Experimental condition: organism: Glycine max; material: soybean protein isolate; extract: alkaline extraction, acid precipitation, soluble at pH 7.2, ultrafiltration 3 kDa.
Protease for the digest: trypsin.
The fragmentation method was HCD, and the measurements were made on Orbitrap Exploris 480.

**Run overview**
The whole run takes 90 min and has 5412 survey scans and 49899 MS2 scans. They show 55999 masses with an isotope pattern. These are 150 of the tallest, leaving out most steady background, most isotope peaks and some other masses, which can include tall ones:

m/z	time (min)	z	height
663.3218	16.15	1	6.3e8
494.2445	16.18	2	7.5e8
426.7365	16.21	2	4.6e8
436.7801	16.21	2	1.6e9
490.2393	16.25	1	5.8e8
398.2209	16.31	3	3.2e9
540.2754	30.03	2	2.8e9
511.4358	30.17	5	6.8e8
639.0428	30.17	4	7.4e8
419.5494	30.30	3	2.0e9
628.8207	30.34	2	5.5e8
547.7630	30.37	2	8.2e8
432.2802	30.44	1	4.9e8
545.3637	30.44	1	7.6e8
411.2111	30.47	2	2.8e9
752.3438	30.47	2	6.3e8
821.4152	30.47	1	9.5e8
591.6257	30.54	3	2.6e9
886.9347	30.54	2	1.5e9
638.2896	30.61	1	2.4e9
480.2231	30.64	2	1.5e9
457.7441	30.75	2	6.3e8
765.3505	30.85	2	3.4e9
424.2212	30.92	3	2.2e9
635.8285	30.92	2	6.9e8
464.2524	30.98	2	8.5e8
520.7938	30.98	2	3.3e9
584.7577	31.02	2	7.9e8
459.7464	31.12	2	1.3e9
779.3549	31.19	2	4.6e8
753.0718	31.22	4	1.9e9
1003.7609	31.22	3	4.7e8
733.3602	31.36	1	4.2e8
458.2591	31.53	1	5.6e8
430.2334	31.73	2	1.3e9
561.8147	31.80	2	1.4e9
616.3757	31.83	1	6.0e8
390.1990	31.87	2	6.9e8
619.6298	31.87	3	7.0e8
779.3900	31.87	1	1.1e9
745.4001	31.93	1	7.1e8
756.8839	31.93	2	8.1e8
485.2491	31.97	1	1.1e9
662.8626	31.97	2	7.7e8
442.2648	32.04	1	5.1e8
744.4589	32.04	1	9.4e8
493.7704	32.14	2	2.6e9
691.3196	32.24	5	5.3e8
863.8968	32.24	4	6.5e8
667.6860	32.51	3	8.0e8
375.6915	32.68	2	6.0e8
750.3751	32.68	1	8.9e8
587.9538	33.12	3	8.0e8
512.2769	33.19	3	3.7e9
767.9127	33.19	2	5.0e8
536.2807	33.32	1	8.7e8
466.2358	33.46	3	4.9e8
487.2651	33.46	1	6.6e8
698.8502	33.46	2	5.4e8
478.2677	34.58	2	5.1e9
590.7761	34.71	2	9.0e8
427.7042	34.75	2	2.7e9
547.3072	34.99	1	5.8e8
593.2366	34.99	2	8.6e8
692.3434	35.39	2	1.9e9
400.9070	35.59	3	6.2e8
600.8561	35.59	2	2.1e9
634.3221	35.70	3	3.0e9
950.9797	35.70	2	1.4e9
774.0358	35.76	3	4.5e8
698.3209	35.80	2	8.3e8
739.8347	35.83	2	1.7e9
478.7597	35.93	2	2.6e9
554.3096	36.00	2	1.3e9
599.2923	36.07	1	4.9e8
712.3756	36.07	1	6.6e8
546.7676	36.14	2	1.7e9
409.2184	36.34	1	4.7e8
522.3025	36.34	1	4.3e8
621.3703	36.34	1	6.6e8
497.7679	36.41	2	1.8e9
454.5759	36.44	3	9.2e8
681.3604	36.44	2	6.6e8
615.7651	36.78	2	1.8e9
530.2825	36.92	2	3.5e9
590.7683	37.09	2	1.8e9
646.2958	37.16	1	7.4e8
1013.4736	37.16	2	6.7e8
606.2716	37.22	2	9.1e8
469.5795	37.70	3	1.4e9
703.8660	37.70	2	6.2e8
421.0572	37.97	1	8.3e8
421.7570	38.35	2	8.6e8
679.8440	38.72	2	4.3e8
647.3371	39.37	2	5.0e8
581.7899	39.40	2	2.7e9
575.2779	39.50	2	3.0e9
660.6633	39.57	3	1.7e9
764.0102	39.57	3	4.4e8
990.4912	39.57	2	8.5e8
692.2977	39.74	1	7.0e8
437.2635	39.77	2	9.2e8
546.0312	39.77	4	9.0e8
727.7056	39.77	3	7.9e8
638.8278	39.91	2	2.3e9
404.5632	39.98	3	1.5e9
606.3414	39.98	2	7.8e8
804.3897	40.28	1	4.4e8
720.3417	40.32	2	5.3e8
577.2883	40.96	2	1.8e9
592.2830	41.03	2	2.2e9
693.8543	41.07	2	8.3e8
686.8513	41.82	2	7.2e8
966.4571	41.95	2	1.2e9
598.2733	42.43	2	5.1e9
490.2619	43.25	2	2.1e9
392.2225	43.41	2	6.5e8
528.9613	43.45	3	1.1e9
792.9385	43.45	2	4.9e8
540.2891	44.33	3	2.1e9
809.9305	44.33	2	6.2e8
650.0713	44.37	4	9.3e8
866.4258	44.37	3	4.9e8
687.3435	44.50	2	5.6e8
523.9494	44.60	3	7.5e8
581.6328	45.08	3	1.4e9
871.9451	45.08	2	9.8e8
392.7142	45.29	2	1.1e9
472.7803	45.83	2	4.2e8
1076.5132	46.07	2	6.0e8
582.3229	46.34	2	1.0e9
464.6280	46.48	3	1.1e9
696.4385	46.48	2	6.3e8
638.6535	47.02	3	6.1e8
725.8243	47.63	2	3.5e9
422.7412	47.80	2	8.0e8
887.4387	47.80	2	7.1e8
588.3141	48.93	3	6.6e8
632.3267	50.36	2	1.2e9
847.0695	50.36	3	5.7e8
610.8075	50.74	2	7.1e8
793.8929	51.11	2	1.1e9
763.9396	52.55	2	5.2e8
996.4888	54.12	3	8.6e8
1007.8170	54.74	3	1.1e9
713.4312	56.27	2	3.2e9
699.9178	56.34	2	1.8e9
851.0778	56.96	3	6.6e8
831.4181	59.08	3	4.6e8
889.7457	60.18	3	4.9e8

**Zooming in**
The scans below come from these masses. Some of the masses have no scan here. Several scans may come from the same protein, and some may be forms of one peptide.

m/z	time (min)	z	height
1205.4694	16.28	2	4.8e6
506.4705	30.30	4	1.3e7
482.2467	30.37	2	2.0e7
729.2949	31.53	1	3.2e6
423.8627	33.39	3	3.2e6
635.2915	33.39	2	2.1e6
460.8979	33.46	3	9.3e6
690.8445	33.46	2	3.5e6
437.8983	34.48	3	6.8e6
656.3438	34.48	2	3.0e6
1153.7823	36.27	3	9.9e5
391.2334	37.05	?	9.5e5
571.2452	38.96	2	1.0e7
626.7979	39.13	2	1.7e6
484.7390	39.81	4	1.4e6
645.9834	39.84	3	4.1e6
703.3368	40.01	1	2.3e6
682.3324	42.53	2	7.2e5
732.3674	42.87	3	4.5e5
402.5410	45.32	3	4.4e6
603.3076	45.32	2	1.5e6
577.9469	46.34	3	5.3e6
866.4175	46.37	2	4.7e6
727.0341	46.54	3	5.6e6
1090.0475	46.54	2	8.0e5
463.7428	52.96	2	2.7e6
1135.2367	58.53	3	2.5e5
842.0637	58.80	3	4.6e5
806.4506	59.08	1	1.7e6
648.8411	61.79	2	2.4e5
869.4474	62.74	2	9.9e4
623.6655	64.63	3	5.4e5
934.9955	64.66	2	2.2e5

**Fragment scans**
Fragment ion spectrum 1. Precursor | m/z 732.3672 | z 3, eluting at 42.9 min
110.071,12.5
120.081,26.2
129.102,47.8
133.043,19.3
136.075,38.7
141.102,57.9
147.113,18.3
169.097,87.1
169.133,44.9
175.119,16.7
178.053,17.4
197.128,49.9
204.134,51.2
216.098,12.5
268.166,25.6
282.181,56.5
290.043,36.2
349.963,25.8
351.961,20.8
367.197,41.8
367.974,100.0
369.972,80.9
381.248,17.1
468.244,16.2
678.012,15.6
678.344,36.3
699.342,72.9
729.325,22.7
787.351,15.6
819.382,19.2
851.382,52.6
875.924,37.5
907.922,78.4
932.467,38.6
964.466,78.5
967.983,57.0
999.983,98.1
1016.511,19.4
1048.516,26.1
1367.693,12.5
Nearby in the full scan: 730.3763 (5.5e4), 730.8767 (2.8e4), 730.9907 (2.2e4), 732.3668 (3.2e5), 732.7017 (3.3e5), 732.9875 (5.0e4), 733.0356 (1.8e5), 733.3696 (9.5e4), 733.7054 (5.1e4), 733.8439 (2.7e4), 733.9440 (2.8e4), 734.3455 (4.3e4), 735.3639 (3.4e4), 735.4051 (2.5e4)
Potential peptides:
1. VPALIQRPDM[Oxidation]ETVC[Carbamidomethyl]TTYGK 99%
From: DUF1264 domain-containing protein (LOC100306351, I1LN49)
Explained peaks:
mz,ion
129.102,y1-18
133.043,imm(C(cam))
136.075,imm(Y)
141.102,PA-28 internal
147.113,y1
169.097,PA internal
169.133,a2
197.128,b2
204.134,y2
268.166,b3
282.181,PAL internal
367.197,y3
381.248,b4
468.244,y4
699.342,y18^3+
729.325,y6
787.351,y13^2+
819.382,y14-64^2+
851.382,y14^2+
875.924,y15-64^2+
907.922,y15^2+
932.467,y16-64^2+
964.466,y16^2+
967.983,y17-64^2+
999.983,y17^2+
1016.511,y18-64^2+
1048.516,y18^2+
1367.693,b12

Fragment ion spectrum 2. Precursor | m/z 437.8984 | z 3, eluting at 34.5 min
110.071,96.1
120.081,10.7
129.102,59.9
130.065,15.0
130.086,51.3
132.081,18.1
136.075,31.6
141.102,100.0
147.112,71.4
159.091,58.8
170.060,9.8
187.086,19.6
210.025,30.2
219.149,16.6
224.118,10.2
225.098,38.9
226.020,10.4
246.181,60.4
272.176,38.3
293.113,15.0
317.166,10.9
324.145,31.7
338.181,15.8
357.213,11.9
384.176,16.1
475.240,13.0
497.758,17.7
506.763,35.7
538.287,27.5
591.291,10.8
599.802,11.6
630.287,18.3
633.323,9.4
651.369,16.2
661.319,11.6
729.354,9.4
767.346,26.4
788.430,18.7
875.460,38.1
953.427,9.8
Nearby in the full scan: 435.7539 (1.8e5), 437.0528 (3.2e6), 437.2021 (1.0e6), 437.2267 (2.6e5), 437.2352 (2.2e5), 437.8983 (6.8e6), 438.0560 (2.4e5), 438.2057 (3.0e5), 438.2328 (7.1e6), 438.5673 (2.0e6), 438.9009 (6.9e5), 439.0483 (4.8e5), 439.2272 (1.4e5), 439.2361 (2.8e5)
Potential peptides:
1. LWHSHLYEVK 99%
From: DUF1264 domain-containing protein (LOC100306351, I1LN49)
Explained peaks:
mz,ion
110.071,imm(H)
129.102,y1-18
130.086,y1-17
136.075,imm(Y)
147.112,y1
159.091,imm(W)
225.098,HS internal
246.181,y2
272.176,a2
293.113,YE internal
324.145,WH internal
338.181,SHL internal
357.213,y3-18
475.240,HSHL internal
497.758,y8-18^2+
506.763,y8^2+
538.287,y4
591.291,y9-17^2+
599.802,y9^2+
633.323,a5
651.369,y5
661.319,b5
788.430,y6
875.460,y7

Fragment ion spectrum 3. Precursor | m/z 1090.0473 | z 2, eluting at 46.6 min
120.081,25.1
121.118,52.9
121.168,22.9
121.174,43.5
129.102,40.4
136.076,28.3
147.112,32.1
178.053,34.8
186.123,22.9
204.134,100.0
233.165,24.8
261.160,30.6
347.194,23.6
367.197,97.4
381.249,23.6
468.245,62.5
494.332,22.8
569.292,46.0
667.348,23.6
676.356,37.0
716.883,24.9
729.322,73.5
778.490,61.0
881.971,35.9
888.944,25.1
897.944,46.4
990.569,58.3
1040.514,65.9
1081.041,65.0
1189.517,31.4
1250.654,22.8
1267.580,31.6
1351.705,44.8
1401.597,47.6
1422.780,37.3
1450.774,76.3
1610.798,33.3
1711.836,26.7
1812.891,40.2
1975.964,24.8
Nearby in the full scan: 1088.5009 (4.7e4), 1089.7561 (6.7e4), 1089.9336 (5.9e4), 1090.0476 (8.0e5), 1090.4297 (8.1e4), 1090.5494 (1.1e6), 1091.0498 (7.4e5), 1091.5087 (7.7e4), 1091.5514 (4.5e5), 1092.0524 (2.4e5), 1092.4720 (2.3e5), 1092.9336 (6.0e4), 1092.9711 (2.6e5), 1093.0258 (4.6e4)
Compared with scan 1, the neutral mass is about 16.00 Da lighter. Shared peaks include scan 1's b4, y1, y2, y3, y4 and y6. Moved by the same mass, divided by the ion's charge: scan 1's b12 to 1351.705, y18^2+ to 1040.514.
Potential peptides:
1. VPALIQRPDMETVC[Carbamidomethyl]TTYGK 99%
From: DUF1264 domain-containing protein (LOC100306351, I1LN49)
Explained peaks:
mz,ion
129.102,y1-18
136.076,imm(Y)
147.112,y1
186.123,y2-18
204.134,y2
367.197,y3
381.249,b4
468.245,y4
494.332,b5
569.292,y5
667.348,b12-18^2+
676.356,b12^2+
716.883,b13-18^2+
729.322,y6
778.490,b7
897.944,b16-18^2+
990.569,b9
1040.514,y18^2+
1081.041,precursor-18^2+
1189.517,y10
1250.654,b11
1351.705,b12
1401.597,y12
1422.780,a13
1450.774,b13
1610.798,b14
1711.836,b15
1812.891,b16
1975.964,b17

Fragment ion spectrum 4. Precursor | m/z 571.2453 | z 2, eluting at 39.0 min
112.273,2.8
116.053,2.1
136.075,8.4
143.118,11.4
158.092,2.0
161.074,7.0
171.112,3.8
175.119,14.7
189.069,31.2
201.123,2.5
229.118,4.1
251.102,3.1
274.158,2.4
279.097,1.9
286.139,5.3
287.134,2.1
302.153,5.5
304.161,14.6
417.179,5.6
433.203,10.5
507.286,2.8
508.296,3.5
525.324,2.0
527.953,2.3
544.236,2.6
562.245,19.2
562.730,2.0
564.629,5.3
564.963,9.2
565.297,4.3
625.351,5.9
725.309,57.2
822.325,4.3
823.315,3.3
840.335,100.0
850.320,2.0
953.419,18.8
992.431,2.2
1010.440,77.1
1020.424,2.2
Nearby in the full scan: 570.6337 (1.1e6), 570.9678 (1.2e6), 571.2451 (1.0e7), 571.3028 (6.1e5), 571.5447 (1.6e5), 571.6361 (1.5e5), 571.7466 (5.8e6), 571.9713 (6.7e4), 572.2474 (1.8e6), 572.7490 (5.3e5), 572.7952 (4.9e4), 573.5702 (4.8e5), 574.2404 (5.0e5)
Potential peptides:
1. MGIDYEEER 99%
From: DUF1264 domain-containing protein (LOC100306351, I1LN49)
Explained peaks:
mz,ion
136.075,imm(Y)
143.118,GI-28 internal
158.092,y1-17
161.074,a2
171.112,GI internal
175.119,y1
189.069,b2
201.123,ID-28 internal
229.118,ID internal
251.102,DY-28 internal
274.158,a3
279.097,DY internal
286.139,GID internal
287.134,y2-17
302.153,b3
304.161,y2
417.179,b4
433.203,y3
544.236,y4-18
562.245,y4
562.730,precursor-17^2+
725.309,y5
822.325,y6-18
823.315,y6-17
840.335,y6
953.419,y7
992.431,y8-18
1010.440,y8

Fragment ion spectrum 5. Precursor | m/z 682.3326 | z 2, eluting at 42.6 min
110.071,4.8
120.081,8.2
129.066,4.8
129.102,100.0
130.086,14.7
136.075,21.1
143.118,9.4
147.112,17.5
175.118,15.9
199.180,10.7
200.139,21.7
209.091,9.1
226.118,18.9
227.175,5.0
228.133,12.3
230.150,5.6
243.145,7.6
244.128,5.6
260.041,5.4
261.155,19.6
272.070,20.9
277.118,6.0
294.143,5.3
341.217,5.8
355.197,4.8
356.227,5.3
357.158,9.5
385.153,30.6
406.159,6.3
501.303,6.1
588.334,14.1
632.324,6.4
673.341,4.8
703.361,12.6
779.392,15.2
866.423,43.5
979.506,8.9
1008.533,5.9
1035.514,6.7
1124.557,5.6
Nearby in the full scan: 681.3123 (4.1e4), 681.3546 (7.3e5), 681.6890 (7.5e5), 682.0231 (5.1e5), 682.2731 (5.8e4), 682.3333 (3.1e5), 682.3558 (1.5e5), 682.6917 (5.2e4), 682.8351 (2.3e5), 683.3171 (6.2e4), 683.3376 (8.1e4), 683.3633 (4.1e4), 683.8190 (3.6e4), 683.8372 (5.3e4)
Potential peptides:
1. [Gln->pyro-Glu]-QC[Carbamidomethyl]LIYDSPEKK 99%
From: DUF1264 domain-containing protein (LOC100306351, I1LN49)
Explained peaks:
mz,ion
129.102,y1-18
130.086,y1-17
136.075,imm(Y)
147.112,y1
272.070,b2
355.197,PEK internal
357.158,a3
385.153,b3
501.303,y4
588.334,y5
703.361,y6
866.423,y7
979.506,y8

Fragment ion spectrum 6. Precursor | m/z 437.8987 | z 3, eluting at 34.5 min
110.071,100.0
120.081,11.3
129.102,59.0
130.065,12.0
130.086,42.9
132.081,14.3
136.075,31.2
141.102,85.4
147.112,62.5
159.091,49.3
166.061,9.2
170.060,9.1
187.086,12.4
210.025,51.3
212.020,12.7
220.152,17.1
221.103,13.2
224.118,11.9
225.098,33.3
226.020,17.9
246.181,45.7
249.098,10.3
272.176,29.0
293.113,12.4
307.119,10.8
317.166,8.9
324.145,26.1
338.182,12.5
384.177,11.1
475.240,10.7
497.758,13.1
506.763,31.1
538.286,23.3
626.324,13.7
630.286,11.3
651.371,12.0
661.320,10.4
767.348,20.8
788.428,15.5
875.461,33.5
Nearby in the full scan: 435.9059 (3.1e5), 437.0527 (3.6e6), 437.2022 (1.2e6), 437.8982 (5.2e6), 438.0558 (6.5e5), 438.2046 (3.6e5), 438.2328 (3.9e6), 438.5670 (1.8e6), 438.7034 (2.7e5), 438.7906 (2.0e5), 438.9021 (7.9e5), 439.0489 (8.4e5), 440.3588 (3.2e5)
The same precursor as scan 2 and at about the same time. Recurring here: scan 2's b5, y1, y2, y4, y5, y6, y7 and y8^2+.
Potential peptides:
1. LWHSHLYEVK 98%
From: DUF1264 domain-containing protein (LOC100306351, I1LN49)
Explained peaks:
mz,ion
110.071,imm(H)
129.102,y1-18
130.086,y1-17
136.075,imm(Y)
147.112,y1
159.091,imm(W)
225.098,HS internal
246.181,y2
272.176,a2
293.113,YE internal
324.145,WH internal
338.182,SHL internal
475.240,HSHL internal
497.758,y8-18^2+
506.763,y8^2+
538.286,y4
651.371,y5
661.320,b5
788.428,y6
875.461,y7

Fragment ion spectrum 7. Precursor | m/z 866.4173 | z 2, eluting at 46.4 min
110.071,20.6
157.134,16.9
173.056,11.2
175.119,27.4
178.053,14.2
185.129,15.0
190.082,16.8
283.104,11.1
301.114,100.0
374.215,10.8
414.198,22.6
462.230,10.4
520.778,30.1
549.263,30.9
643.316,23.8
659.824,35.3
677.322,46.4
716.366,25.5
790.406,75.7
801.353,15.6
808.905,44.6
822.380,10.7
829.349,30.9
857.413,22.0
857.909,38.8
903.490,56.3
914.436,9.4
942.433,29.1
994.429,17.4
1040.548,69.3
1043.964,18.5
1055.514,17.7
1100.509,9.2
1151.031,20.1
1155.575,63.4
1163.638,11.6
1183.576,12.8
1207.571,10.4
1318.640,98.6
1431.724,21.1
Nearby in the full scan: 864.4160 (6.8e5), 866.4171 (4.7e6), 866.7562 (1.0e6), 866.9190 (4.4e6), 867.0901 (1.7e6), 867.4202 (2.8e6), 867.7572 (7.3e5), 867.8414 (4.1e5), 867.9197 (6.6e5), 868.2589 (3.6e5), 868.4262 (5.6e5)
Potential peptides:
1. DGQIYDHLLQSSAER 99%
From: DUF1264 domain-containing protein (LOC100306351, I1LN49)
Explained peaks:
mz,ion
110.071,imm(H)
173.056,b2
175.119,y1
283.104,b3-18
301.114,b3
414.198,b4
462.230,y4
520.778,y9^2+
549.263,y5
659.824,y11^2+
677.322,y6
716.366,y12^2+
790.406,y7
801.353,a7
808.905,y14^2+
829.349,b7
857.413,precursor-18^2+
857.909,precursor-17^2+
903.490,y8
914.436,a8
942.433,b8
1040.548,y9
1055.514,b9
1155.575,y10
1183.576,b10
1318.640,y11
1431.724,y12

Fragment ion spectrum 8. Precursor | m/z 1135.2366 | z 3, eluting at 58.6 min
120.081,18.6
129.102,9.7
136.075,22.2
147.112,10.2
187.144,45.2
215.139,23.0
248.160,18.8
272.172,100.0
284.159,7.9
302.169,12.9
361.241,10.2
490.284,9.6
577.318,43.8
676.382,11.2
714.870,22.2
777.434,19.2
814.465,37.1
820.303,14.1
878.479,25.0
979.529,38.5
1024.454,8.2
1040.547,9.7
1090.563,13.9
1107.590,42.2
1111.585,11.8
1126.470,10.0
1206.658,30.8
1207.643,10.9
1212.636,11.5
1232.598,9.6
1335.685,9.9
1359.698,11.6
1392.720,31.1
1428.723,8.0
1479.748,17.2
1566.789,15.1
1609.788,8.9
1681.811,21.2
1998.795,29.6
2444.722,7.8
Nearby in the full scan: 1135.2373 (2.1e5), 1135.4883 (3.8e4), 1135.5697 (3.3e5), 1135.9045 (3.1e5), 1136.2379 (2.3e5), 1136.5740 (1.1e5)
Potential peptides:
1. TISVGDKLPEATFSYLDSSGEVQTTTVSELTK 99%
From: Glutaredoxin-dependent peroxiredoxin (C6TFM7)
Explained peaks:
mz,ion
120.081,imm(F)
129.102,y1-18
136.075,imm(Y)
147.112,y1
187.144,a2
215.139,b2
248.160,y2
284.159,b3-18
302.169,b3
361.241,y3
490.284,y4
577.318,y5
676.382,y6
714.870,b14-18^2+
777.434,y7
814.465,b8
878.479,y8
979.529,y9
1040.547,b10
1090.563,y10-17
1107.590,y10
1111.585,b11
1206.658,y11
1212.636,b12
1335.685,y12
1359.698,b13
1392.720,y13
1428.723,b14-18
1479.748,y14
1566.789,y15
1609.788,b15
1681.811,y16

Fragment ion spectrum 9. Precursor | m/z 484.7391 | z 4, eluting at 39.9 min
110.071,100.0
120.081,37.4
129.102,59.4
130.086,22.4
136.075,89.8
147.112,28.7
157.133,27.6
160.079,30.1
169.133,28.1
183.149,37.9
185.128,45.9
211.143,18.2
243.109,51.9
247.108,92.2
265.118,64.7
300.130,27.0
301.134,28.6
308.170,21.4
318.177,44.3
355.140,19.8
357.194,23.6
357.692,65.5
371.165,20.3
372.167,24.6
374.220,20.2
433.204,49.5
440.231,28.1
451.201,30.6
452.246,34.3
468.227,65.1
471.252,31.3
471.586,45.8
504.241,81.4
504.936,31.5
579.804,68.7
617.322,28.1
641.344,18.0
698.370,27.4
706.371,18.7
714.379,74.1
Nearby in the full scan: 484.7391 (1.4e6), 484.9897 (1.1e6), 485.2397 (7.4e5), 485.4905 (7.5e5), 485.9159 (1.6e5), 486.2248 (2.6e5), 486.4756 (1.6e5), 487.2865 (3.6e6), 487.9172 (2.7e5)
Potential peptides:
1. EYMTGPVHGIHPLAN[Deamidated]GGGK 99%
From: DUF1264 domain-containing protein (LOC100306351, I1LN49)
Explained peaks:
mz,ion
110.071,imm(H)
129.102,y1-18
130.086,y1-17
136.075,imm(Y)
147.112,y1
157.133,LA-28 internal
183.149,PL-28 internal
185.128,LA internal
211.143,PL internal
265.118,a2
308.170,HGI internal
318.177,y4
357.692,y8^2+
433.204,y5
452.246,y14^3+
471.252,y15^3+
471.586,y15^3+ iso1
504.241,y6
504.936,y16^3+
579.804,y12^2+
617.322,y7
706.371,y15^2+
714.379,y8

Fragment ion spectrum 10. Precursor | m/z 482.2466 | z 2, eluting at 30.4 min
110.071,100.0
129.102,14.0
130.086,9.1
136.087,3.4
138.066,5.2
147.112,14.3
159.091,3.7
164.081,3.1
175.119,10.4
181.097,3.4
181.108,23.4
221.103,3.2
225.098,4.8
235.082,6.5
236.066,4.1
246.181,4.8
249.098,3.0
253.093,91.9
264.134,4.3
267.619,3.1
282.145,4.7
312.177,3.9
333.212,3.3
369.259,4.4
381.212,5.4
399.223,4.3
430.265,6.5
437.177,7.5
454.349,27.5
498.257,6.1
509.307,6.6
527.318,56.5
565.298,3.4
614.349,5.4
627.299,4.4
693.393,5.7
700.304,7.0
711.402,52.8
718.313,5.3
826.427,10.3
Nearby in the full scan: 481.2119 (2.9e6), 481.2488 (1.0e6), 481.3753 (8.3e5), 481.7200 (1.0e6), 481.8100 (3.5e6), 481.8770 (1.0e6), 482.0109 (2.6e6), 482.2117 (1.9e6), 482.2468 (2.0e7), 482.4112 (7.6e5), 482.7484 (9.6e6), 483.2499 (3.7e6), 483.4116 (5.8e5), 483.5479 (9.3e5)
Potential peptides:
1. HDPSPPSVK 99%
From: DUF1264 domain-containing protein (LOC100306351, I1LN49)
Explained peaks:
mz,ion
110.071,imm(H)
129.102,y1-18
130.086,y1-17
147.112,y1
225.098,a2
235.082,b2-18
246.181,y2
253.093,b2
264.134,PSP-18 internal
267.619,b5^2+
282.145,PSP internal
333.212,y3
381.212,PPSV internal
430.265,y4
437.177,b4
509.307,y5-18
527.318,y5
565.298,PSPPSV internal
614.349,y6
693.393,y7-18
700.304,b7-18
711.402,y7
718.313,b7
826.427,y8

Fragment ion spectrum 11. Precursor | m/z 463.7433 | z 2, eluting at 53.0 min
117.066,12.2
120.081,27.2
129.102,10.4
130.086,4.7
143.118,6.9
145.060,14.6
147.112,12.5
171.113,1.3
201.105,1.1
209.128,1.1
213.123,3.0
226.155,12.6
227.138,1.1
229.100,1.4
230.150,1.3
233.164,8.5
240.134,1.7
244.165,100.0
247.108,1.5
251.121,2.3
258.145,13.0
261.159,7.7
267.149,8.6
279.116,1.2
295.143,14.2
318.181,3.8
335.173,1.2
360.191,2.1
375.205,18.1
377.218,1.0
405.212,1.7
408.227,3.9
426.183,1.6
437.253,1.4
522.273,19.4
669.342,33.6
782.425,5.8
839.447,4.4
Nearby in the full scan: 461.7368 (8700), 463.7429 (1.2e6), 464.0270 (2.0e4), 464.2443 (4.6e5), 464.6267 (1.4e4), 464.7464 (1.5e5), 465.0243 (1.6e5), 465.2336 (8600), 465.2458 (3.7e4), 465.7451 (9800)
Potential peptides:
1. SGLFFMPK 99%
From: DUF1264 domain-containing protein (LOC100306351, I1LN49)
Explained peaks:
mz,ion
117.066,a2
120.081,imm(F)
129.102,y1-18
130.086,y1-17
143.118,GL-28 internal
145.060,b2
147.112,y1
171.113,GL internal
201.105,MP-28 internal
226.155,y2-18
227.138,y2-17
229.100,MP internal
230.150,a3
233.164,LF-28 internal
240.134,b3-18
244.165,y2
251.121,FM-28 internal
258.145,b3
261.159,LF internal
267.149,FF-28 internal
279.116,FM internal
295.143,FF internal
318.181,GLF internal
335.173,y5^2+
375.205,y3
377.218,a4
405.212,b4
408.227,LFF internal
426.183,FFM internal
522.273,y4
669.342,y5
782.425,y6
839.447,y7

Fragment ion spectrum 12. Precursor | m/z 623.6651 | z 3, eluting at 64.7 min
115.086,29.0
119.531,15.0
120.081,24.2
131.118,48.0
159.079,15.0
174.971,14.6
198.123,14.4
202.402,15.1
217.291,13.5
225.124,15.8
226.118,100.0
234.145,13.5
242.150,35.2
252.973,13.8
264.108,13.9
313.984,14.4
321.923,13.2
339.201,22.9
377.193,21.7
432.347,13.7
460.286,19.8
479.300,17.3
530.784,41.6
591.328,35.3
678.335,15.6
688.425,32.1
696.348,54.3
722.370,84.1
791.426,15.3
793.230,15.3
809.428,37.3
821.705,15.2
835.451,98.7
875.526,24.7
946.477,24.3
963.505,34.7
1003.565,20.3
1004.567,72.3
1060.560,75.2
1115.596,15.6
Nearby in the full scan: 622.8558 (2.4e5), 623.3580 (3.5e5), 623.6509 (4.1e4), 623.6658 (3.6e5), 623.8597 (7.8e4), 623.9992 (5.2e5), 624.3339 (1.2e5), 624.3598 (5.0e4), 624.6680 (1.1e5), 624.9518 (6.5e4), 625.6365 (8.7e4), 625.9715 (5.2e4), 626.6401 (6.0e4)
Potential peptides:
1. GHSLPFGIPQLMMALTR 90%
From: DUF1264 domain-containing protein (LOC100306351, I1LN49)
Explained peaks:
mz,ion
120.081,imm(F)
198.123,PQ-28 internal
226.118,PQ internal
242.150,QL internal
264.108,b3-18
339.201,IPQ internal
377.193,b4-18
460.286,y4
530.784,y9^2+
591.328,y5
678.335,b7-18
696.348,b7
722.370,y6
791.426,b8-18
809.428,b8
835.451,y7
946.477,y8-17
963.505,y8
1060.560,y9

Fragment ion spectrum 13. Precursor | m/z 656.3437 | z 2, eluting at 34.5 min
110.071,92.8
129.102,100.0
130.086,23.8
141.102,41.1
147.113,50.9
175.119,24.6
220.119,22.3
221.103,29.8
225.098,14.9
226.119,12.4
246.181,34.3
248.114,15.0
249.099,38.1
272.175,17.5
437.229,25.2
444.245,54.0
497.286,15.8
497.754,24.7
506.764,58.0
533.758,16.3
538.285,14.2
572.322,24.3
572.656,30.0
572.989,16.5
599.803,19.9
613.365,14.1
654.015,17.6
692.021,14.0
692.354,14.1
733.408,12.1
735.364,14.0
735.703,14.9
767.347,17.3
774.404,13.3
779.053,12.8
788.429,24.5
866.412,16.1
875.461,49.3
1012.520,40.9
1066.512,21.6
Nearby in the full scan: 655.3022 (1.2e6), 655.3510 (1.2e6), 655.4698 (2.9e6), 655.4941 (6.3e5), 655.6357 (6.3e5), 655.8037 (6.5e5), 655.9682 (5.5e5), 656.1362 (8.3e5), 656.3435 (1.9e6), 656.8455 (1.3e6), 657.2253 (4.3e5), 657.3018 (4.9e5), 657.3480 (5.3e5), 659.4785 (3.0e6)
The same neutral mass as scan 2, in a different charge state and at about the same time. Shared peaks include that scan's y1, y2, y4, y6, y7, y8^2+ and y9^2+.
Potential peptides:
1. LWHSHLYEVK 99%
From: DUF1264 domain-containing protein (LOC100306351, I1LN49)
Explained peaks:
mz,ion
110.071,imm(H)
129.102,y1-18
130.086,y1-17
147.113,y1
225.098,HS internal
246.181,y2
272.175,a2
437.229,b3
497.754,y8-18^2+
506.764,y8^2+
533.758,b8^2+
538.285,y4
599.803,y9^2+
774.404,b6
788.429,y6
875.461,y7
1012.520,y8
1066.512,b8

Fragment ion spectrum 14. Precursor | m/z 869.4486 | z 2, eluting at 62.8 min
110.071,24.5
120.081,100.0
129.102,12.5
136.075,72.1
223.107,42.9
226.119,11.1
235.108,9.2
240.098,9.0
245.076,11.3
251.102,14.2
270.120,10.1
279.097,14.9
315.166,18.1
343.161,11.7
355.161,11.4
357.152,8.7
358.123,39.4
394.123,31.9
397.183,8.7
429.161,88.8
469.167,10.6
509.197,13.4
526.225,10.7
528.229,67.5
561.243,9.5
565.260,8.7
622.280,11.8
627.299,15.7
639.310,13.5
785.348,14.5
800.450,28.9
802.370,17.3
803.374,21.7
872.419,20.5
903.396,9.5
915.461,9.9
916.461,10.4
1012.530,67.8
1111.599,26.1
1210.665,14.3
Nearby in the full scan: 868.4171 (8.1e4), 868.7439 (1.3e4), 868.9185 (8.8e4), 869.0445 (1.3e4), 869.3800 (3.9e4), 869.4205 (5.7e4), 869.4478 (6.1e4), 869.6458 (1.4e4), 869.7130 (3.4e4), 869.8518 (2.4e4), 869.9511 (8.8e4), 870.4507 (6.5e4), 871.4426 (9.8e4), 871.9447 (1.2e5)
Potential peptides:
1. [Acetyl]-ADEAVVVPDPTQIDVK 90%
From: Small ribosomal subunit protein uS7 domain-containing protein (LOC100305898, I1M3W1)
Explained peaks:
mz,ion
129.102,y1-18
358.123,b3
429.161,b4
528.229,b5
627.299,b6
800.450,y7
1012.530,y9
1111.599,y10
1210.665,y11

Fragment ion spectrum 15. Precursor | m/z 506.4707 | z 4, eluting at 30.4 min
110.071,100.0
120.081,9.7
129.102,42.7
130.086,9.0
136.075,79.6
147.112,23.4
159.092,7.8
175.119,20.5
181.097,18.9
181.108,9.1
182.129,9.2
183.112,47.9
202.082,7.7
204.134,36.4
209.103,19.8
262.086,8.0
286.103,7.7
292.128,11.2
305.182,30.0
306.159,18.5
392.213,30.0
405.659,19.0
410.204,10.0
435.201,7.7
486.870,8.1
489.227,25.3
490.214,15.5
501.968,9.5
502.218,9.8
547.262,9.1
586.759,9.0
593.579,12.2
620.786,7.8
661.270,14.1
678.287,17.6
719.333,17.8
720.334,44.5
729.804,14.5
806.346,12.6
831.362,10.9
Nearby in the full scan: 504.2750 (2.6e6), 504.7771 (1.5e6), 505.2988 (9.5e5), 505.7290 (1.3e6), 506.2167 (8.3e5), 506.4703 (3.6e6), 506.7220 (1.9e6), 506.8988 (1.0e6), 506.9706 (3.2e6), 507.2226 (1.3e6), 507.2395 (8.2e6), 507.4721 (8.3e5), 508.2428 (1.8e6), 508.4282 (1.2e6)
Potential peptides:
1. QVEAHHFC[Carbamidomethyl]AHQNEEMR 90%
From: DUF1264 domain-containing protein (LOC100306351, I1LN49)
Explained peaks:
mz,ion
110.071,imm(H)
120.081,imm(F)
175.119,y1
306.159,y2
410.204,b4-18
435.201,y3
486.870,y11^3+
501.968,precursor-18^4+
502.218,precursor-17^4+
547.262,b5-18
661.270,y10^2+
678.287,y5
729.804,y11^2+
806.346,y6

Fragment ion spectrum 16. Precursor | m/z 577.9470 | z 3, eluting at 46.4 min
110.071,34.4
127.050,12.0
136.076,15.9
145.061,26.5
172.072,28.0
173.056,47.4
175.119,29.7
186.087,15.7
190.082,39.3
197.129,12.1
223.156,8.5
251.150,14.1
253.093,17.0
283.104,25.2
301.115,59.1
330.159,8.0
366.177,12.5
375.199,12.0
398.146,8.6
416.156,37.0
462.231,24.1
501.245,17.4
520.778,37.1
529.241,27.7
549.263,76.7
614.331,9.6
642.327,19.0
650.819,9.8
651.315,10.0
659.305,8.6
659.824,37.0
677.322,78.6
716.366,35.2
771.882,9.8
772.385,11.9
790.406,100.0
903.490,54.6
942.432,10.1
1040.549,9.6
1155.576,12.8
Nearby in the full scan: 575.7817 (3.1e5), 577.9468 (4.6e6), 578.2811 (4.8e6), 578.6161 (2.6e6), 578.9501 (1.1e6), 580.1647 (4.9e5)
Same neutral mass as scan 7, at another charge and at about the same time. The peaks in common include that scan's y6, y7, y8, y9, y9^2+, y10, y11^2+ and y12^2+.
Potential peptides:
1. DGQIYDHLLQSSAER 99%
From: DUF1264 domain-containing protein (LOC100306351, I1LN49)
Explained peaks:
mz,ion
110.071,imm(H)
136.076,imm(Y)
145.061,a2
173.056,b2
175.119,y1
186.087,GQ internal
223.156,HL-28 internal
251.150,HL internal
253.093,DH internal
283.104,b3-18
301.115,b3
330.159,y6-18^2+
366.177,DHL internal
375.199,y3
416.156,YDH internal
462.231,y4
520.778,y9^2+
529.241,IYDH internal
549.263,y5
650.819,y11-18^2+
651.315,y11-17^2+
659.305,y6-18
659.824,y11^2+
677.322,y6
716.366,y12^2+
771.882,y13-17^2+
772.385,y13-17^2+ iso1
790.406,y7
903.490,y8
942.432,b8
1040.549,y9
1155.576,y10

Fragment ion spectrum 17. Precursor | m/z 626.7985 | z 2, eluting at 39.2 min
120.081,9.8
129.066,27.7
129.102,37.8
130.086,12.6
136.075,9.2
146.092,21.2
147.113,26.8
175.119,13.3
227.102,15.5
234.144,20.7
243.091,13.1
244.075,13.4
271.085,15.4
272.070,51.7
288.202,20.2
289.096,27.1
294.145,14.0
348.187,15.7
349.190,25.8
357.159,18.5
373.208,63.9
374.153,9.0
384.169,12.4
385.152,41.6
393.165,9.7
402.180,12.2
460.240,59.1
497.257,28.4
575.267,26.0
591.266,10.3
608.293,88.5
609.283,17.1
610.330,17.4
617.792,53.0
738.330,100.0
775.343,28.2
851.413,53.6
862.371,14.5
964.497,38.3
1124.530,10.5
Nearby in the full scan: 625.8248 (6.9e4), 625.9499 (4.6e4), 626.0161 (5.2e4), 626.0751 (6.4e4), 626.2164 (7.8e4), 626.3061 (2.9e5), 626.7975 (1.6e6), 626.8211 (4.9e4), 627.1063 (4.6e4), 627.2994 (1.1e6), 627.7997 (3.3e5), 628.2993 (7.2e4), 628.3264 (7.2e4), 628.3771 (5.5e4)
Potential peptides:
1. QC[Carbamidomethyl]LIYDSPEK 99%
From: DUF1264 domain-containing protein (LOC100306351, I1LN49)
Explained peaks:
mz,ion
129.102,y1-18
130.086,y1-17
136.075,imm(Y)
147.113,y1
227.102,PE internal
271.085,b2-18
272.070,b2-17
289.096,b2
373.208,y3
384.169,b3-18
385.152,b3-17
402.180,b3
460.240,y4
497.257,b4-18
575.267,y5
617.792,precursor-18^2+
738.330,y6
775.343,b6-18
851.413,y7
862.371,b7-18
964.497,y8
1124.530,y9

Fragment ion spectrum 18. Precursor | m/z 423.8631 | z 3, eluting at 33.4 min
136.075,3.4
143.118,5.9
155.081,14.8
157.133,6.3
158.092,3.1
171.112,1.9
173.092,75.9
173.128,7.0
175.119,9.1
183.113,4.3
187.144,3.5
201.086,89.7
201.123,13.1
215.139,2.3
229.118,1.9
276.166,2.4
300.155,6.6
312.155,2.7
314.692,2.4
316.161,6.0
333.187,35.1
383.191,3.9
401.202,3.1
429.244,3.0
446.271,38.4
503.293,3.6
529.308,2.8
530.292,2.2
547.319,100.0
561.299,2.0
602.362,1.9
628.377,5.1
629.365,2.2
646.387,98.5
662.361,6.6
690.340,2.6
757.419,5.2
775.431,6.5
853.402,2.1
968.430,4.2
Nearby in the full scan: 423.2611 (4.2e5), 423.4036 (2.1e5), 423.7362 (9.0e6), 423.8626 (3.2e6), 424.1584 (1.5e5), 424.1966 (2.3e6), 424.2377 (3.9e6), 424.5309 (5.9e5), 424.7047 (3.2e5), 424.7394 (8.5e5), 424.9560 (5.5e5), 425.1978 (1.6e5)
Compared with scan 4, the neutral mass is about 128.09 Da heavier. Shifted by that mass: that scan's y3 to 561.299 (y4 here), y4 to 690.340 (y5 here), y5 to 853.402 (y6 here), y6 to 968.430 (y7 here).
Potential peptides:
1. MGIDYEEERK 90%
From: DUF1264 domain-containing protein (LOC100306351, I1LN49)
Explained peaks:
mz,ion
136.075,imm(Y)
561.299,y4
690.340,y5
853.402,y6
968.430,y7
Likely co-fragmented peptide: AEVTLGTR, 2+, precursor 423.74. Ions: y1 175.119, b2 201.086, y2 276.166, b3 300.155, y3 333.187, b4 401.202, y4 446.271, y5 547.319, y6 646.387, y7 775.431

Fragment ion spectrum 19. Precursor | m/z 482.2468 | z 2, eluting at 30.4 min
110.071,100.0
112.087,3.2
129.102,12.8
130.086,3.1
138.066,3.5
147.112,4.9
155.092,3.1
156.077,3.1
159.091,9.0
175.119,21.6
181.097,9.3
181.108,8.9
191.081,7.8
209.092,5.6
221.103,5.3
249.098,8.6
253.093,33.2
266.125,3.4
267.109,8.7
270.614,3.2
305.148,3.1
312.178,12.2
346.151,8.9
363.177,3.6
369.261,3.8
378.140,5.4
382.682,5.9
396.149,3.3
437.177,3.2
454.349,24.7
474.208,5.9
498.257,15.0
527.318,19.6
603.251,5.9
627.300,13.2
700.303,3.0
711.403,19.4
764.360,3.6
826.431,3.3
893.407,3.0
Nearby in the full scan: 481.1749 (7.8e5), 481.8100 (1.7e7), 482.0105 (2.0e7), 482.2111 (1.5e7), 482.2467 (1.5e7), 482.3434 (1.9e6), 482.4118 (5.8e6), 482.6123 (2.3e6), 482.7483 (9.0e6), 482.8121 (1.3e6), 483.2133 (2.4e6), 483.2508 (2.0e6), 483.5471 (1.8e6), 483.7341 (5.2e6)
Same precursor as scan 10 and at about the same time. The peaks in common include that scan's b2, b4, y1, y5, y7 and y8.
Potential peptides:
1. HDPSPPSVK 99%
From: DUF1264 domain-containing protein (LOC100306351, I1LN49)
Explained peaks:
mz,ion
110.071,imm(H)
129.102,y1-18
130.086,y1-17
147.112,y1
253.093,b2
437.177,b4
527.318,y5
700.303,b7-18
711.403,y7
826.431,y8

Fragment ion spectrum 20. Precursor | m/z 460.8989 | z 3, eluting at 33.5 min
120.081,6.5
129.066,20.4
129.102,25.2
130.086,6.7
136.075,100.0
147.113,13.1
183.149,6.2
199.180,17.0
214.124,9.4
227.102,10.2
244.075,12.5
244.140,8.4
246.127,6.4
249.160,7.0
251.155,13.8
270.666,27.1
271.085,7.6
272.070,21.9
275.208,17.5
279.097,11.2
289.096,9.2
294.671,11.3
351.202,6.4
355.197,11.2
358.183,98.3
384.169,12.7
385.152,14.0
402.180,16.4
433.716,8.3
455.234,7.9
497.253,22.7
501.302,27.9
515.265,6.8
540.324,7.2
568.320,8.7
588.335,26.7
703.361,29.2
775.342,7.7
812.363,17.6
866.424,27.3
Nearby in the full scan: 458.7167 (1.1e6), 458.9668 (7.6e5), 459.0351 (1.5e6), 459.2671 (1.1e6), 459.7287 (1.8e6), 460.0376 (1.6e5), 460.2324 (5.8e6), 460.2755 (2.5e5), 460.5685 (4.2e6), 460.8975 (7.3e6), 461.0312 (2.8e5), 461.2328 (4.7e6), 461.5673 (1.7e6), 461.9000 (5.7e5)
Against scan 5, this peptide measures about 17.02 Da heavier. Shared peaks include that scan's y1, y4, y5, y6 and y7. Moved by the same mass: scan 5's b2 to 289.096, b3 to 402.180.
Potential peptides:
1. QC[Carbamidomethyl]LIYDSPEKK 99%
From: DUF1264 domain-containing protein (LOC100306351, I1LN49)
Explained peaks:
mz,ion
129.102,y1-18
130.086,y1-17
136.075,imm(Y)
147.113,y1
227.102,PE internal
251.155,y4^2+
271.085,b2-18
272.070,b2-17
275.208,y2
279.097,YD internal
289.096,b2
294.671,y5^2+
355.197,PEK internal
384.169,b3-18
385.152,b3-17
402.180,b3
433.716,y7^2+
497.253,b4-18
501.302,y4
515.265,b4
588.335,y5
703.361,y6
775.342,b6-18
866.424,y7

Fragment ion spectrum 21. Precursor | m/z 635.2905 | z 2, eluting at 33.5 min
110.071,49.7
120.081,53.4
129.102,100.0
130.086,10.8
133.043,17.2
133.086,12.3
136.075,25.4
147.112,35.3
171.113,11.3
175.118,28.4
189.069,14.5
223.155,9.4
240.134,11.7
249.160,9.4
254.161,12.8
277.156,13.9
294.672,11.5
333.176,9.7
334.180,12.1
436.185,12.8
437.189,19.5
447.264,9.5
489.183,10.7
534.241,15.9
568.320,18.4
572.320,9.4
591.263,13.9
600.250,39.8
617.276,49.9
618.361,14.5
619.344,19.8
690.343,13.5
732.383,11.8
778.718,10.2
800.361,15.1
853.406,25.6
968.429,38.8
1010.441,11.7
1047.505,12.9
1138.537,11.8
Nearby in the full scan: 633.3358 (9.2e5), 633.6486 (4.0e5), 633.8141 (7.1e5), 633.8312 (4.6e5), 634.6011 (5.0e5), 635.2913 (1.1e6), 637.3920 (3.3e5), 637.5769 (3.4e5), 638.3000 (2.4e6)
Same neutral mass as scan 18, at another charge and at about the same time. Recurring here: that scan's y5, y6 and y7.
Potential peptides:
1. MGIDYEEERK 99%
From: DUF1264 domain-containing protein (LOC100306351, I1LN49)
Explained peaks:
mz,ion
129.102,y1-18
130.086,y1-17
136.075,imm(Y)
147.112,y1
189.069,b2
690.343,y5
853.406,y6
968.429,y7
1138.537,y9

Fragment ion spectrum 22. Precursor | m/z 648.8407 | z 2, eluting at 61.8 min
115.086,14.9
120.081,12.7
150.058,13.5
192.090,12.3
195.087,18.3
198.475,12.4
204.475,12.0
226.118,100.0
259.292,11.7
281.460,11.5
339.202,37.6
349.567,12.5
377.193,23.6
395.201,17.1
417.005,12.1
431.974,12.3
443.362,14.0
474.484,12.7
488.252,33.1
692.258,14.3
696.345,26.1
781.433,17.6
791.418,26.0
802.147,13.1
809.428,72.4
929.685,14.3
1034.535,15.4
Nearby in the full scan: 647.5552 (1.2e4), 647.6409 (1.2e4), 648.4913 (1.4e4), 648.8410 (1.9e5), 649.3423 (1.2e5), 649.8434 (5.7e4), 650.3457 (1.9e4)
Against scan 12, the neutral mass is about 572.31 Da lighter. Recurring here: that scan's b7 and b8. Shifted by that mass: scan 12's y6 to 150.058 (y1 here), y9 to 488.252 (y4 here).
Potential peptides:
1. GHSLPFGIPQLM 99%
From: DUF1264 domain-containing protein (LOC100306351, I1LN49)
Explained peaks:
mz,ion
120.081,imm(F)
150.058,y1
195.087,b2
226.118,PQ internal
339.202,IPQ internal
377.193,b4-18
395.201,b4
488.252,y4
696.345,b7
781.433,a8
791.418,b8-18
809.428,b8
1034.535,b10

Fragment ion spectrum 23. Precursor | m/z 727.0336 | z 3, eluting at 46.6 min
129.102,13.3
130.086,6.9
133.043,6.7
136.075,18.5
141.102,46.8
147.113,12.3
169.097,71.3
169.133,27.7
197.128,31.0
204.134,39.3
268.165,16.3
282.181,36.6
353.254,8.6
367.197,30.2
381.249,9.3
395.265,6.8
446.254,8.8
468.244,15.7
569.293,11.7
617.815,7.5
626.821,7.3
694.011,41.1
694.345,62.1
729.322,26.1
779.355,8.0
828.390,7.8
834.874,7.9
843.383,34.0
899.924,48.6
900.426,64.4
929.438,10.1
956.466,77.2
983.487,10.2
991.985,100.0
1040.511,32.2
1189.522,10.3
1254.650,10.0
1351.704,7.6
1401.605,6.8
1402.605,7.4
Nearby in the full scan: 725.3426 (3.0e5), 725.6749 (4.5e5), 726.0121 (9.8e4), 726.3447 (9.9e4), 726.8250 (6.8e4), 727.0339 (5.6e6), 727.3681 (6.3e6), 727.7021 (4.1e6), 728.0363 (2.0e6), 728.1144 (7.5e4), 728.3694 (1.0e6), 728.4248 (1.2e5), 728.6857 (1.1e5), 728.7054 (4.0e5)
The same neutral mass as scan 3, at another charge and at about the same time. Recurring here: scan 3's y2, y3, y4, y5, y6, y10, y12 and y18^2+.
Potential peptides:
1. VPALIQRPDMETVC[Carbamidomethyl]TTYGK 99%
From: DUF1264 domain-containing protein (LOC100306351, I1LN49)
Explained peaks:
mz,ion
129.102,y1-18
130.086,y1-17
133.043,imm(C(cam))
136.075,imm(Y)
141.102,PA-28 internal
147.113,y1
169.097,PA internal
169.133,a2
197.128,b2
204.134,y2
268.165,b3
282.181,PAL internal
353.254,a4
367.197,y3
381.249,b4
395.265,PALI internal
468.244,y4
569.293,y5
694.011,y18^3+
694.345,y18^3+ iso1
729.322,y6
779.355,y13^2+
828.390,y7
834.874,y14-17^2+
843.383,y14^2+
899.924,y15^2+
900.426,y15^2+ iso1
929.438,y8
956.466,y16^2+
991.985,y17^2+
1040.511,y18^2+
1189.522,y10
1351.704,b12
1401.605,y12
1402.605,y12 iso1

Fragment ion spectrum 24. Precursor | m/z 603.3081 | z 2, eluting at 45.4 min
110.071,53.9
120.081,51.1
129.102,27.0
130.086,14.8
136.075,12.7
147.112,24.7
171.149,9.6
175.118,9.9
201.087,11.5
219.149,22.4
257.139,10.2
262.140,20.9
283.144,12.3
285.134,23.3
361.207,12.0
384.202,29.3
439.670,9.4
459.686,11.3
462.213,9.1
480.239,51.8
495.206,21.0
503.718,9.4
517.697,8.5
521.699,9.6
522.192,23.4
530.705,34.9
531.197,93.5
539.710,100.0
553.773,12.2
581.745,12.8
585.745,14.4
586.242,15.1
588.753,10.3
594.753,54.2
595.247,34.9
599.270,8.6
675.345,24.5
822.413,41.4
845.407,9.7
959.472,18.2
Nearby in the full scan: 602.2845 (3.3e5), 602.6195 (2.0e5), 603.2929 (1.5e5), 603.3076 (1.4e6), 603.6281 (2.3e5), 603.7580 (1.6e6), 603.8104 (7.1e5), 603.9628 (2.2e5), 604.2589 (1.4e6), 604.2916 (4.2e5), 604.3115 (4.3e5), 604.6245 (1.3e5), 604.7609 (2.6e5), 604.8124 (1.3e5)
Potential peptides:
1. VFHFWQVDK 99%
From: DUF1264 domain-containing protein (LOC100306351, I1LN49)
Explained peaks:
mz,ion
110.071,imm(H)
120.081,imm(F)
129.102,y1-18
130.086,y1-17
147.112,y1
219.149,a2
257.139,FH-28 internal
262.140,y2
285.134,FH internal
361.207,y3
384.202,b3
462.213,FWQ internal
480.239,y7^2+
553.773,y8^2+
599.270,HFWQ internal
675.345,y5
822.413,y6
845.407,b6
959.472,y7

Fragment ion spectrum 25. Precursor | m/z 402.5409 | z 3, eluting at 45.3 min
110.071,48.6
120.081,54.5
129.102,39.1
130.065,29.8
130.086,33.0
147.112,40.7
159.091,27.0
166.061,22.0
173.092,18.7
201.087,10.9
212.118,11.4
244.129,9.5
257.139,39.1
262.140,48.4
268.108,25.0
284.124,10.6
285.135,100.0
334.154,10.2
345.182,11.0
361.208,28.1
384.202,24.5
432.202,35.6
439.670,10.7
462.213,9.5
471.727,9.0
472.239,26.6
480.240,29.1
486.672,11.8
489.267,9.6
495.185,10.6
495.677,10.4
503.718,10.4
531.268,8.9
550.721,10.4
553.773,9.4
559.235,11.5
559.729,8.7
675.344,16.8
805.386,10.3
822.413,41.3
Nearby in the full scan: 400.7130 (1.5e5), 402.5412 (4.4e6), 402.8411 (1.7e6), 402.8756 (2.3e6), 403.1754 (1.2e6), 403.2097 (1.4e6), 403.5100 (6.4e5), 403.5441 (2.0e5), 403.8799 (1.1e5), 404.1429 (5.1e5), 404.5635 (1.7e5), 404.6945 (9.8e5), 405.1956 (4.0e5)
Same neutral mass as scan 24, at another charge and at about the same time. Shared peaks include scan 24's b3, y1, y2, y3, y5, y6, y7^2+ and y8^2+.
Potential peptides:
1. VFHFWQVDK 99%
From: DUF1264 domain-containing protein (LOC100306351, I1LN49)
Explained peaks:
mz,ion
110.071,imm(H)
120.081,imm(F)
129.102,y1-18
130.086,y1-17
147.112,y1
159.091,imm(W)
244.129,y2-18
257.139,FH-28 internal
262.140,y2
285.135,FH internal
334.154,FW internal
361.208,y3
384.202,b3
432.202,FHF internal
462.213,FWQ internal
471.727,y7-17^2+
472.239,y4-17
480.240,y7^2+
489.267,y4
531.268,b4
553.773,y8^2+
675.344,y5
805.386,y6-17
822.413,y6

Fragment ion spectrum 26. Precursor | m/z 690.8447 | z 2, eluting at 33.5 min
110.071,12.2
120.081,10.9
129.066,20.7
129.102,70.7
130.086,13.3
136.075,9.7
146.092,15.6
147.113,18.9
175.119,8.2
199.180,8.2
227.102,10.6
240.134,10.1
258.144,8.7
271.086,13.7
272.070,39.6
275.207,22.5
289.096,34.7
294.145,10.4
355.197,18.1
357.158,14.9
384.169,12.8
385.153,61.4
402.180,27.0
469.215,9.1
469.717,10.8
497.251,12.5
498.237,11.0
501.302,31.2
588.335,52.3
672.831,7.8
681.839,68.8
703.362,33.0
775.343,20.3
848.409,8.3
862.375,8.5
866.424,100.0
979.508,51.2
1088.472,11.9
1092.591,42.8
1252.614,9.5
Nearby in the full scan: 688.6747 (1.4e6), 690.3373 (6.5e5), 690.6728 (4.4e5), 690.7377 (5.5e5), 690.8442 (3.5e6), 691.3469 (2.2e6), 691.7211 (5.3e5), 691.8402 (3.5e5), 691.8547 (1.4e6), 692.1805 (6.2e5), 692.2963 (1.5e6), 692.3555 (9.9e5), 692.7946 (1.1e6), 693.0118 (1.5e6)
Same neutral mass as scan 20, in a different charge state and at about the same time. Recurring here: that scan's b2, b3, y1, y2, y4, y5, y6 and y7.
Potential peptides:
1. QC[Carbamidomethyl]LIYDSPEKK 99%
From: DUF1264 domain-containing protein (LOC100306351, I1LN49)
Explained peaks:
mz,ion
129.102,y1-18
130.086,y1-17
136.075,imm(Y)
147.113,y1
227.102,PE internal
240.134,EK-18 internal
258.144,EK internal
271.086,b2-18
272.070,b2-17
275.207,y2
289.096,b2
355.197,PEK internal
384.169,b3-18
385.153,b3-17
402.180,b3
497.251,b4-18
498.237,b4-17
501.302,y4
588.335,y5
681.839,precursor-18^2+
703.362,y6
775.343,b6-18
848.409,y7-18
862.375,b7-18
866.424,y7
979.508,y8
1088.472,b9-18
1092.591,y9
1252.614,y10

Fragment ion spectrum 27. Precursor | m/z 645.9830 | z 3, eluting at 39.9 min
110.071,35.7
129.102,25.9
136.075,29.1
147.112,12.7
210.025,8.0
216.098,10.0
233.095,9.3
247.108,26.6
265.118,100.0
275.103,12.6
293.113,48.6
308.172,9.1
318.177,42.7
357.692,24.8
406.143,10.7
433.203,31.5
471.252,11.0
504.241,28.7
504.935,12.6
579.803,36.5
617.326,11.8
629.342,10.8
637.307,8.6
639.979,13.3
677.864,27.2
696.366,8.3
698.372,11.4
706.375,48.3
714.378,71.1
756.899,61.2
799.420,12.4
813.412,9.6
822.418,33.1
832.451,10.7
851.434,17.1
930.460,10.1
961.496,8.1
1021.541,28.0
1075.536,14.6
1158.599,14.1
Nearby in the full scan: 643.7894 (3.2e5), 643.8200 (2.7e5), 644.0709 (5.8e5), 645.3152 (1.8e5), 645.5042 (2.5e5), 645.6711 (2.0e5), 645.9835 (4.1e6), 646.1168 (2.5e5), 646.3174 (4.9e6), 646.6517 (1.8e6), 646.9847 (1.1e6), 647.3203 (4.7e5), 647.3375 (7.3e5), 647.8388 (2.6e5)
The same neutral mass as scan 9, in a different charge state and at about the same time. Shared peaks include scan 9's y5, y6, y7, y8, y8^2+, y12^2+, y15^2+ and y16^3+.
Potential peptides:
1. EYMTGPVHGIHPLAN[Deamidated]GGGK 99%
From: DUF1264 domain-containing protein (LOC100306351, I1LN49)
Explained peaks:
mz,ion
110.071,imm(H)
129.102,y1-18
136.075,imm(Y)
147.112,y1
233.095,MT internal
265.118,a2
275.103,b2-18
293.113,b2
308.172,HGI internal
318.177,y4
357.692,y8^2+
406.143,b3-18
433.203,y5
504.241,y6
504.935,y16^3+
579.803,y12^2+
617.326,y7
629.342,y13^2+
639.979,precursor-18^3+
677.864,y14^2+
706.375,y15^2+
714.378,y8
756.899,y16^2+
813.412,y17-18^2+
822.418,y17^2+
851.434,y9
1021.541,y11
1158.599,y12

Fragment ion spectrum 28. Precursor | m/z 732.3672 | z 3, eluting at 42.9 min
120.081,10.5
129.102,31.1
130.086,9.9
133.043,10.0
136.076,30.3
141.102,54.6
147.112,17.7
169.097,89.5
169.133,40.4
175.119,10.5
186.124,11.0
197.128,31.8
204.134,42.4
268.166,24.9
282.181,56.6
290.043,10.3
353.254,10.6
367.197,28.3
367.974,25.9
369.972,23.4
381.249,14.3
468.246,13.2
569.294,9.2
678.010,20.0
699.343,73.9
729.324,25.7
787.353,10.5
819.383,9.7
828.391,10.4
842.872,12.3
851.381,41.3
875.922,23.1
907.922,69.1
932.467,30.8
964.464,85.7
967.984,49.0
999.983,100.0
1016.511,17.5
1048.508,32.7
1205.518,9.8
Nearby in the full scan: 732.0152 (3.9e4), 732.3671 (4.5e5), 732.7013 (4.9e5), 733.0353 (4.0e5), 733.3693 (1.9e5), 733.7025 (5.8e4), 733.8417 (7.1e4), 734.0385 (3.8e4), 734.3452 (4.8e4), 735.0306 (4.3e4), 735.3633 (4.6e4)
The same precursor as scan 1 and at about the same time. Shared peaks include that scan's y6, y13^2+, y14^2+, y15^2+, y16^2+, y17^2+, y18^2+ and y18^3+.
Potential peptides:
1. VPALIQRPDM[Oxidation]ETVC[Carbamidomethyl]TTYGK 99%
From: DUF1264 domain-containing protein (LOC100306351, I1LN49)
Explained peaks:
mz,ion
129.102,y1-18
130.086,y1-17
133.043,imm(C(cam))
136.076,imm(Y)
141.102,PA-28 internal
147.112,y1
169.097,PA internal
169.133,a2
186.124,y2-18
197.128,b2
204.134,y2
268.166,b3
282.181,PAL internal
353.254,a4
367.197,y3
381.249,b4
468.246,y4
569.294,y5
699.343,y18^3+
729.324,y6
787.353,y13^2+
819.383,y14-64^2+
828.391,y7
842.872,y14-17^2+
851.381,y14^2+
875.922,y15-64^2+
907.922,y15^2+
932.467,y16-64^2+
964.464,y16^2+
967.984,y17-64^2+
999.983,y17^2+
1016.511,y18-64^2+
1048.508,y18^2+
1205.518,y10

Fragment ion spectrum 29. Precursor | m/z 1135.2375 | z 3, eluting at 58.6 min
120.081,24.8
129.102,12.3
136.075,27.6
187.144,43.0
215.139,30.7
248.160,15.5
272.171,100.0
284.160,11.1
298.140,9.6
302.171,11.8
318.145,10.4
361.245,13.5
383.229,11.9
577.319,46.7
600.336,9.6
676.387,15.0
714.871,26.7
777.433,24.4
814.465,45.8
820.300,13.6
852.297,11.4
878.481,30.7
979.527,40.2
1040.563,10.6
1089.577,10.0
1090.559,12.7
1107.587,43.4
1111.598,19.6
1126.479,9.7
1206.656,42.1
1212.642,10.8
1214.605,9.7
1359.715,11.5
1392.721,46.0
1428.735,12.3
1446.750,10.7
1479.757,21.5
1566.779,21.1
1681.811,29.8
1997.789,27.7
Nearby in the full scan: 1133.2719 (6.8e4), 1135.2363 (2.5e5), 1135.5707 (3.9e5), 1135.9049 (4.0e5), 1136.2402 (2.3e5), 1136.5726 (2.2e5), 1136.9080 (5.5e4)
The same precursor as scan 8 and at about the same time. Shared peaks include scan 8's y8, y9, y10, y11, y13, y14, y15 and y16.
Potential peptides:
1. TISVGDKLPEATFSYLDSSGEVQTTTVSELTK 99%
From: Glutaredoxin-dependent peroxiredoxin (C6TFM7)
Explained peaks:
mz,ion
120.081,imm(F)
129.102,y1-18
136.075,imm(Y)
187.144,a2
215.139,b2
248.160,y2
284.160,b3-18
298.140,PEA internal
302.171,b3
361.245,y3
383.229,b4-18
577.319,y5
676.387,y6
714.871,b14-18^2+
777.433,y7
814.465,b8
878.481,y8
979.527,y9
1040.563,b10
1089.577,y10-18
1090.559,y10-17
1107.587,y10
1111.598,b11
1206.656,y11
1212.642,b12
1359.715,b13
1392.721,y13
1428.735,b14-18
1446.750,b14
1479.757,y14
1566.779,y15
1681.811,y16

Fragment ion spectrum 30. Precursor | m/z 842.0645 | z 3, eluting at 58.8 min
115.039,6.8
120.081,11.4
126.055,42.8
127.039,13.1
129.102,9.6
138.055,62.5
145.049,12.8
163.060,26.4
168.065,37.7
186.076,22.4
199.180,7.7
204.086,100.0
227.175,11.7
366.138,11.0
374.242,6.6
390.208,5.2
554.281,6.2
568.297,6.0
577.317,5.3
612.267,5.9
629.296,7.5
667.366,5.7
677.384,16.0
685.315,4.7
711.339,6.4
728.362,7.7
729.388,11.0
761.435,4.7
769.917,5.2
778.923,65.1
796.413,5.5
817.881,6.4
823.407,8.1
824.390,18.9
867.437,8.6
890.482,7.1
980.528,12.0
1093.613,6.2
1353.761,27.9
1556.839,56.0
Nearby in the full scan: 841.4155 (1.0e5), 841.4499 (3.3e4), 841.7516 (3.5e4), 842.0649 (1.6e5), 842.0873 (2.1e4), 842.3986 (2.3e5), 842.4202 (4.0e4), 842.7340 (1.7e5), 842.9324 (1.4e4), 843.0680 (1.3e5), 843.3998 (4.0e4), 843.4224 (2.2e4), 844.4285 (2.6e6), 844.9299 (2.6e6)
Potential peptides: unidentified

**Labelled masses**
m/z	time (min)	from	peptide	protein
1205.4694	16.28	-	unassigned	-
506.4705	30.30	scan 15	QVEAHHFC[Carbamidomethyl]AHQNEEMR	DUF1264 domain-containing protein (I1LN49)
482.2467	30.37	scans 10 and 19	HDPSPPSVK	DUF1264 domain-containing protein (I1LN49)
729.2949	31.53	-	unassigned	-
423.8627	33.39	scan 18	MGIDYEEERK	DUF1264 domain-containing protein (I1LN49)
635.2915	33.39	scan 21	MGIDYEEERK	DUF1264 domain-containing protein (I1LN49)
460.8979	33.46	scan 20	QC[Carbamidomethyl]LIYDSPEKK	DUF1264 domain-containing protein (I1LN49)
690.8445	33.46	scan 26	QC[Carbamidomethyl]LIYDSPEKK	DUF1264 domain-containing protein (I1LN49)
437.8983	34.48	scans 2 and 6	LWHSHLYEVK	DUF1264 domain-containing protein (I1LN49)
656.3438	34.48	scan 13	LWHSHLYEVK	DUF1264 domain-containing protein (I1LN49)
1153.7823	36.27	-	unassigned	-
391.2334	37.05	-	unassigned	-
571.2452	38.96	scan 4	MGIDYEEER	DUF1264 domain-containing protein (I1LN49)
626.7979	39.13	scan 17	QC[Carbamidomethyl]LIYDSPEK	DUF1264 domain-containing protein (I1LN49)
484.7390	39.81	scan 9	EYMTGPVHGIHPLAN[Deamidated]GGGK	DUF1264 domain-containing protein (I1LN49)
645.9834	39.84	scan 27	EYMTGPVHGIHPLAN[Deamidated]GGGK	DUF1264 domain-containing protein (I1LN49)
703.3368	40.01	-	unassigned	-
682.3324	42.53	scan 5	[Gln->pyro-Glu]-QC[Carbamidomethyl]LIYDSPEKK	DUF1264 domain-containing protein (I1LN49)
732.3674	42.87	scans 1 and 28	VPALIQRPDM[Oxidation]ETVC[Carbamidomethyl]TTYGK	DUF1264 domain-containing protein (I1LN49)
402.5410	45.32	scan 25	VFHFWQVDK	DUF1264 domain-containing protein (I1LN49)
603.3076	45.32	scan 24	VFHFWQVDK	DUF1264 domain-containing protein (I1LN49)
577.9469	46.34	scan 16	DGQIYDHLLQSSAER	DUF1264 domain-containing protein (I1LN49)
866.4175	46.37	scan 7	DGQIYDHLLQSSAER	DUF1264 domain-containing protein (I1LN49)
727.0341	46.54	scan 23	VPALIQRPDMETVC[Carbamidomethyl]TTYGK	DUF1264 domain-containing protein (I1LN49)
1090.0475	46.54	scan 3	VPALIQRPDMETVC[Carbamidomethyl]TTYGK	DUF1264 domain-containing protein (I1LN49)
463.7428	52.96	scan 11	SGLFFMPK	DUF1264 domain-containing protein (I1LN49)
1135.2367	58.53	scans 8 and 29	TISVGDKLPEATFSYLDSSGEVQTTTVSELTK	Glutaredoxin-dependent peroxiredoxin (C6TFM7)
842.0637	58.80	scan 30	unassigned	-
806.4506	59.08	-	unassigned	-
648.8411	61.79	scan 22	GHSLPFGIPQLM	DUF1264 domain-containing protein (I1LN49)
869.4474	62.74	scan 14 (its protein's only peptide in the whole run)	[Acetyl]-ADEAVVVPDPTQIDVK	Small ribosomal subunit protein uS7 domain-containing protein (I1M3W1) (rests on one peptide)
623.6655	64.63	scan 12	GHSLPFGIPQLMMALTR	DUF1264 domain-containing protein (I1LN49)
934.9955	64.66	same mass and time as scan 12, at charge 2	GHSLPFGIPQLMMALTR	DUF1264 domain-containing protein (I1LN49)

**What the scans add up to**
- Scans 1, 2, 3, 4, 5, 6, 7, 9, 10, 11, 12, 13, 15, 16, 17, 18, 19, 20, 21, 22, 23, 24, 25, 26, 27 and 28: 14 peptides of DUF1264 domain-containing protein (LOC100306351, I1LN49). These scans cover residues 49-75, 100-187, 190-208 and 221-229 of its 234 residues.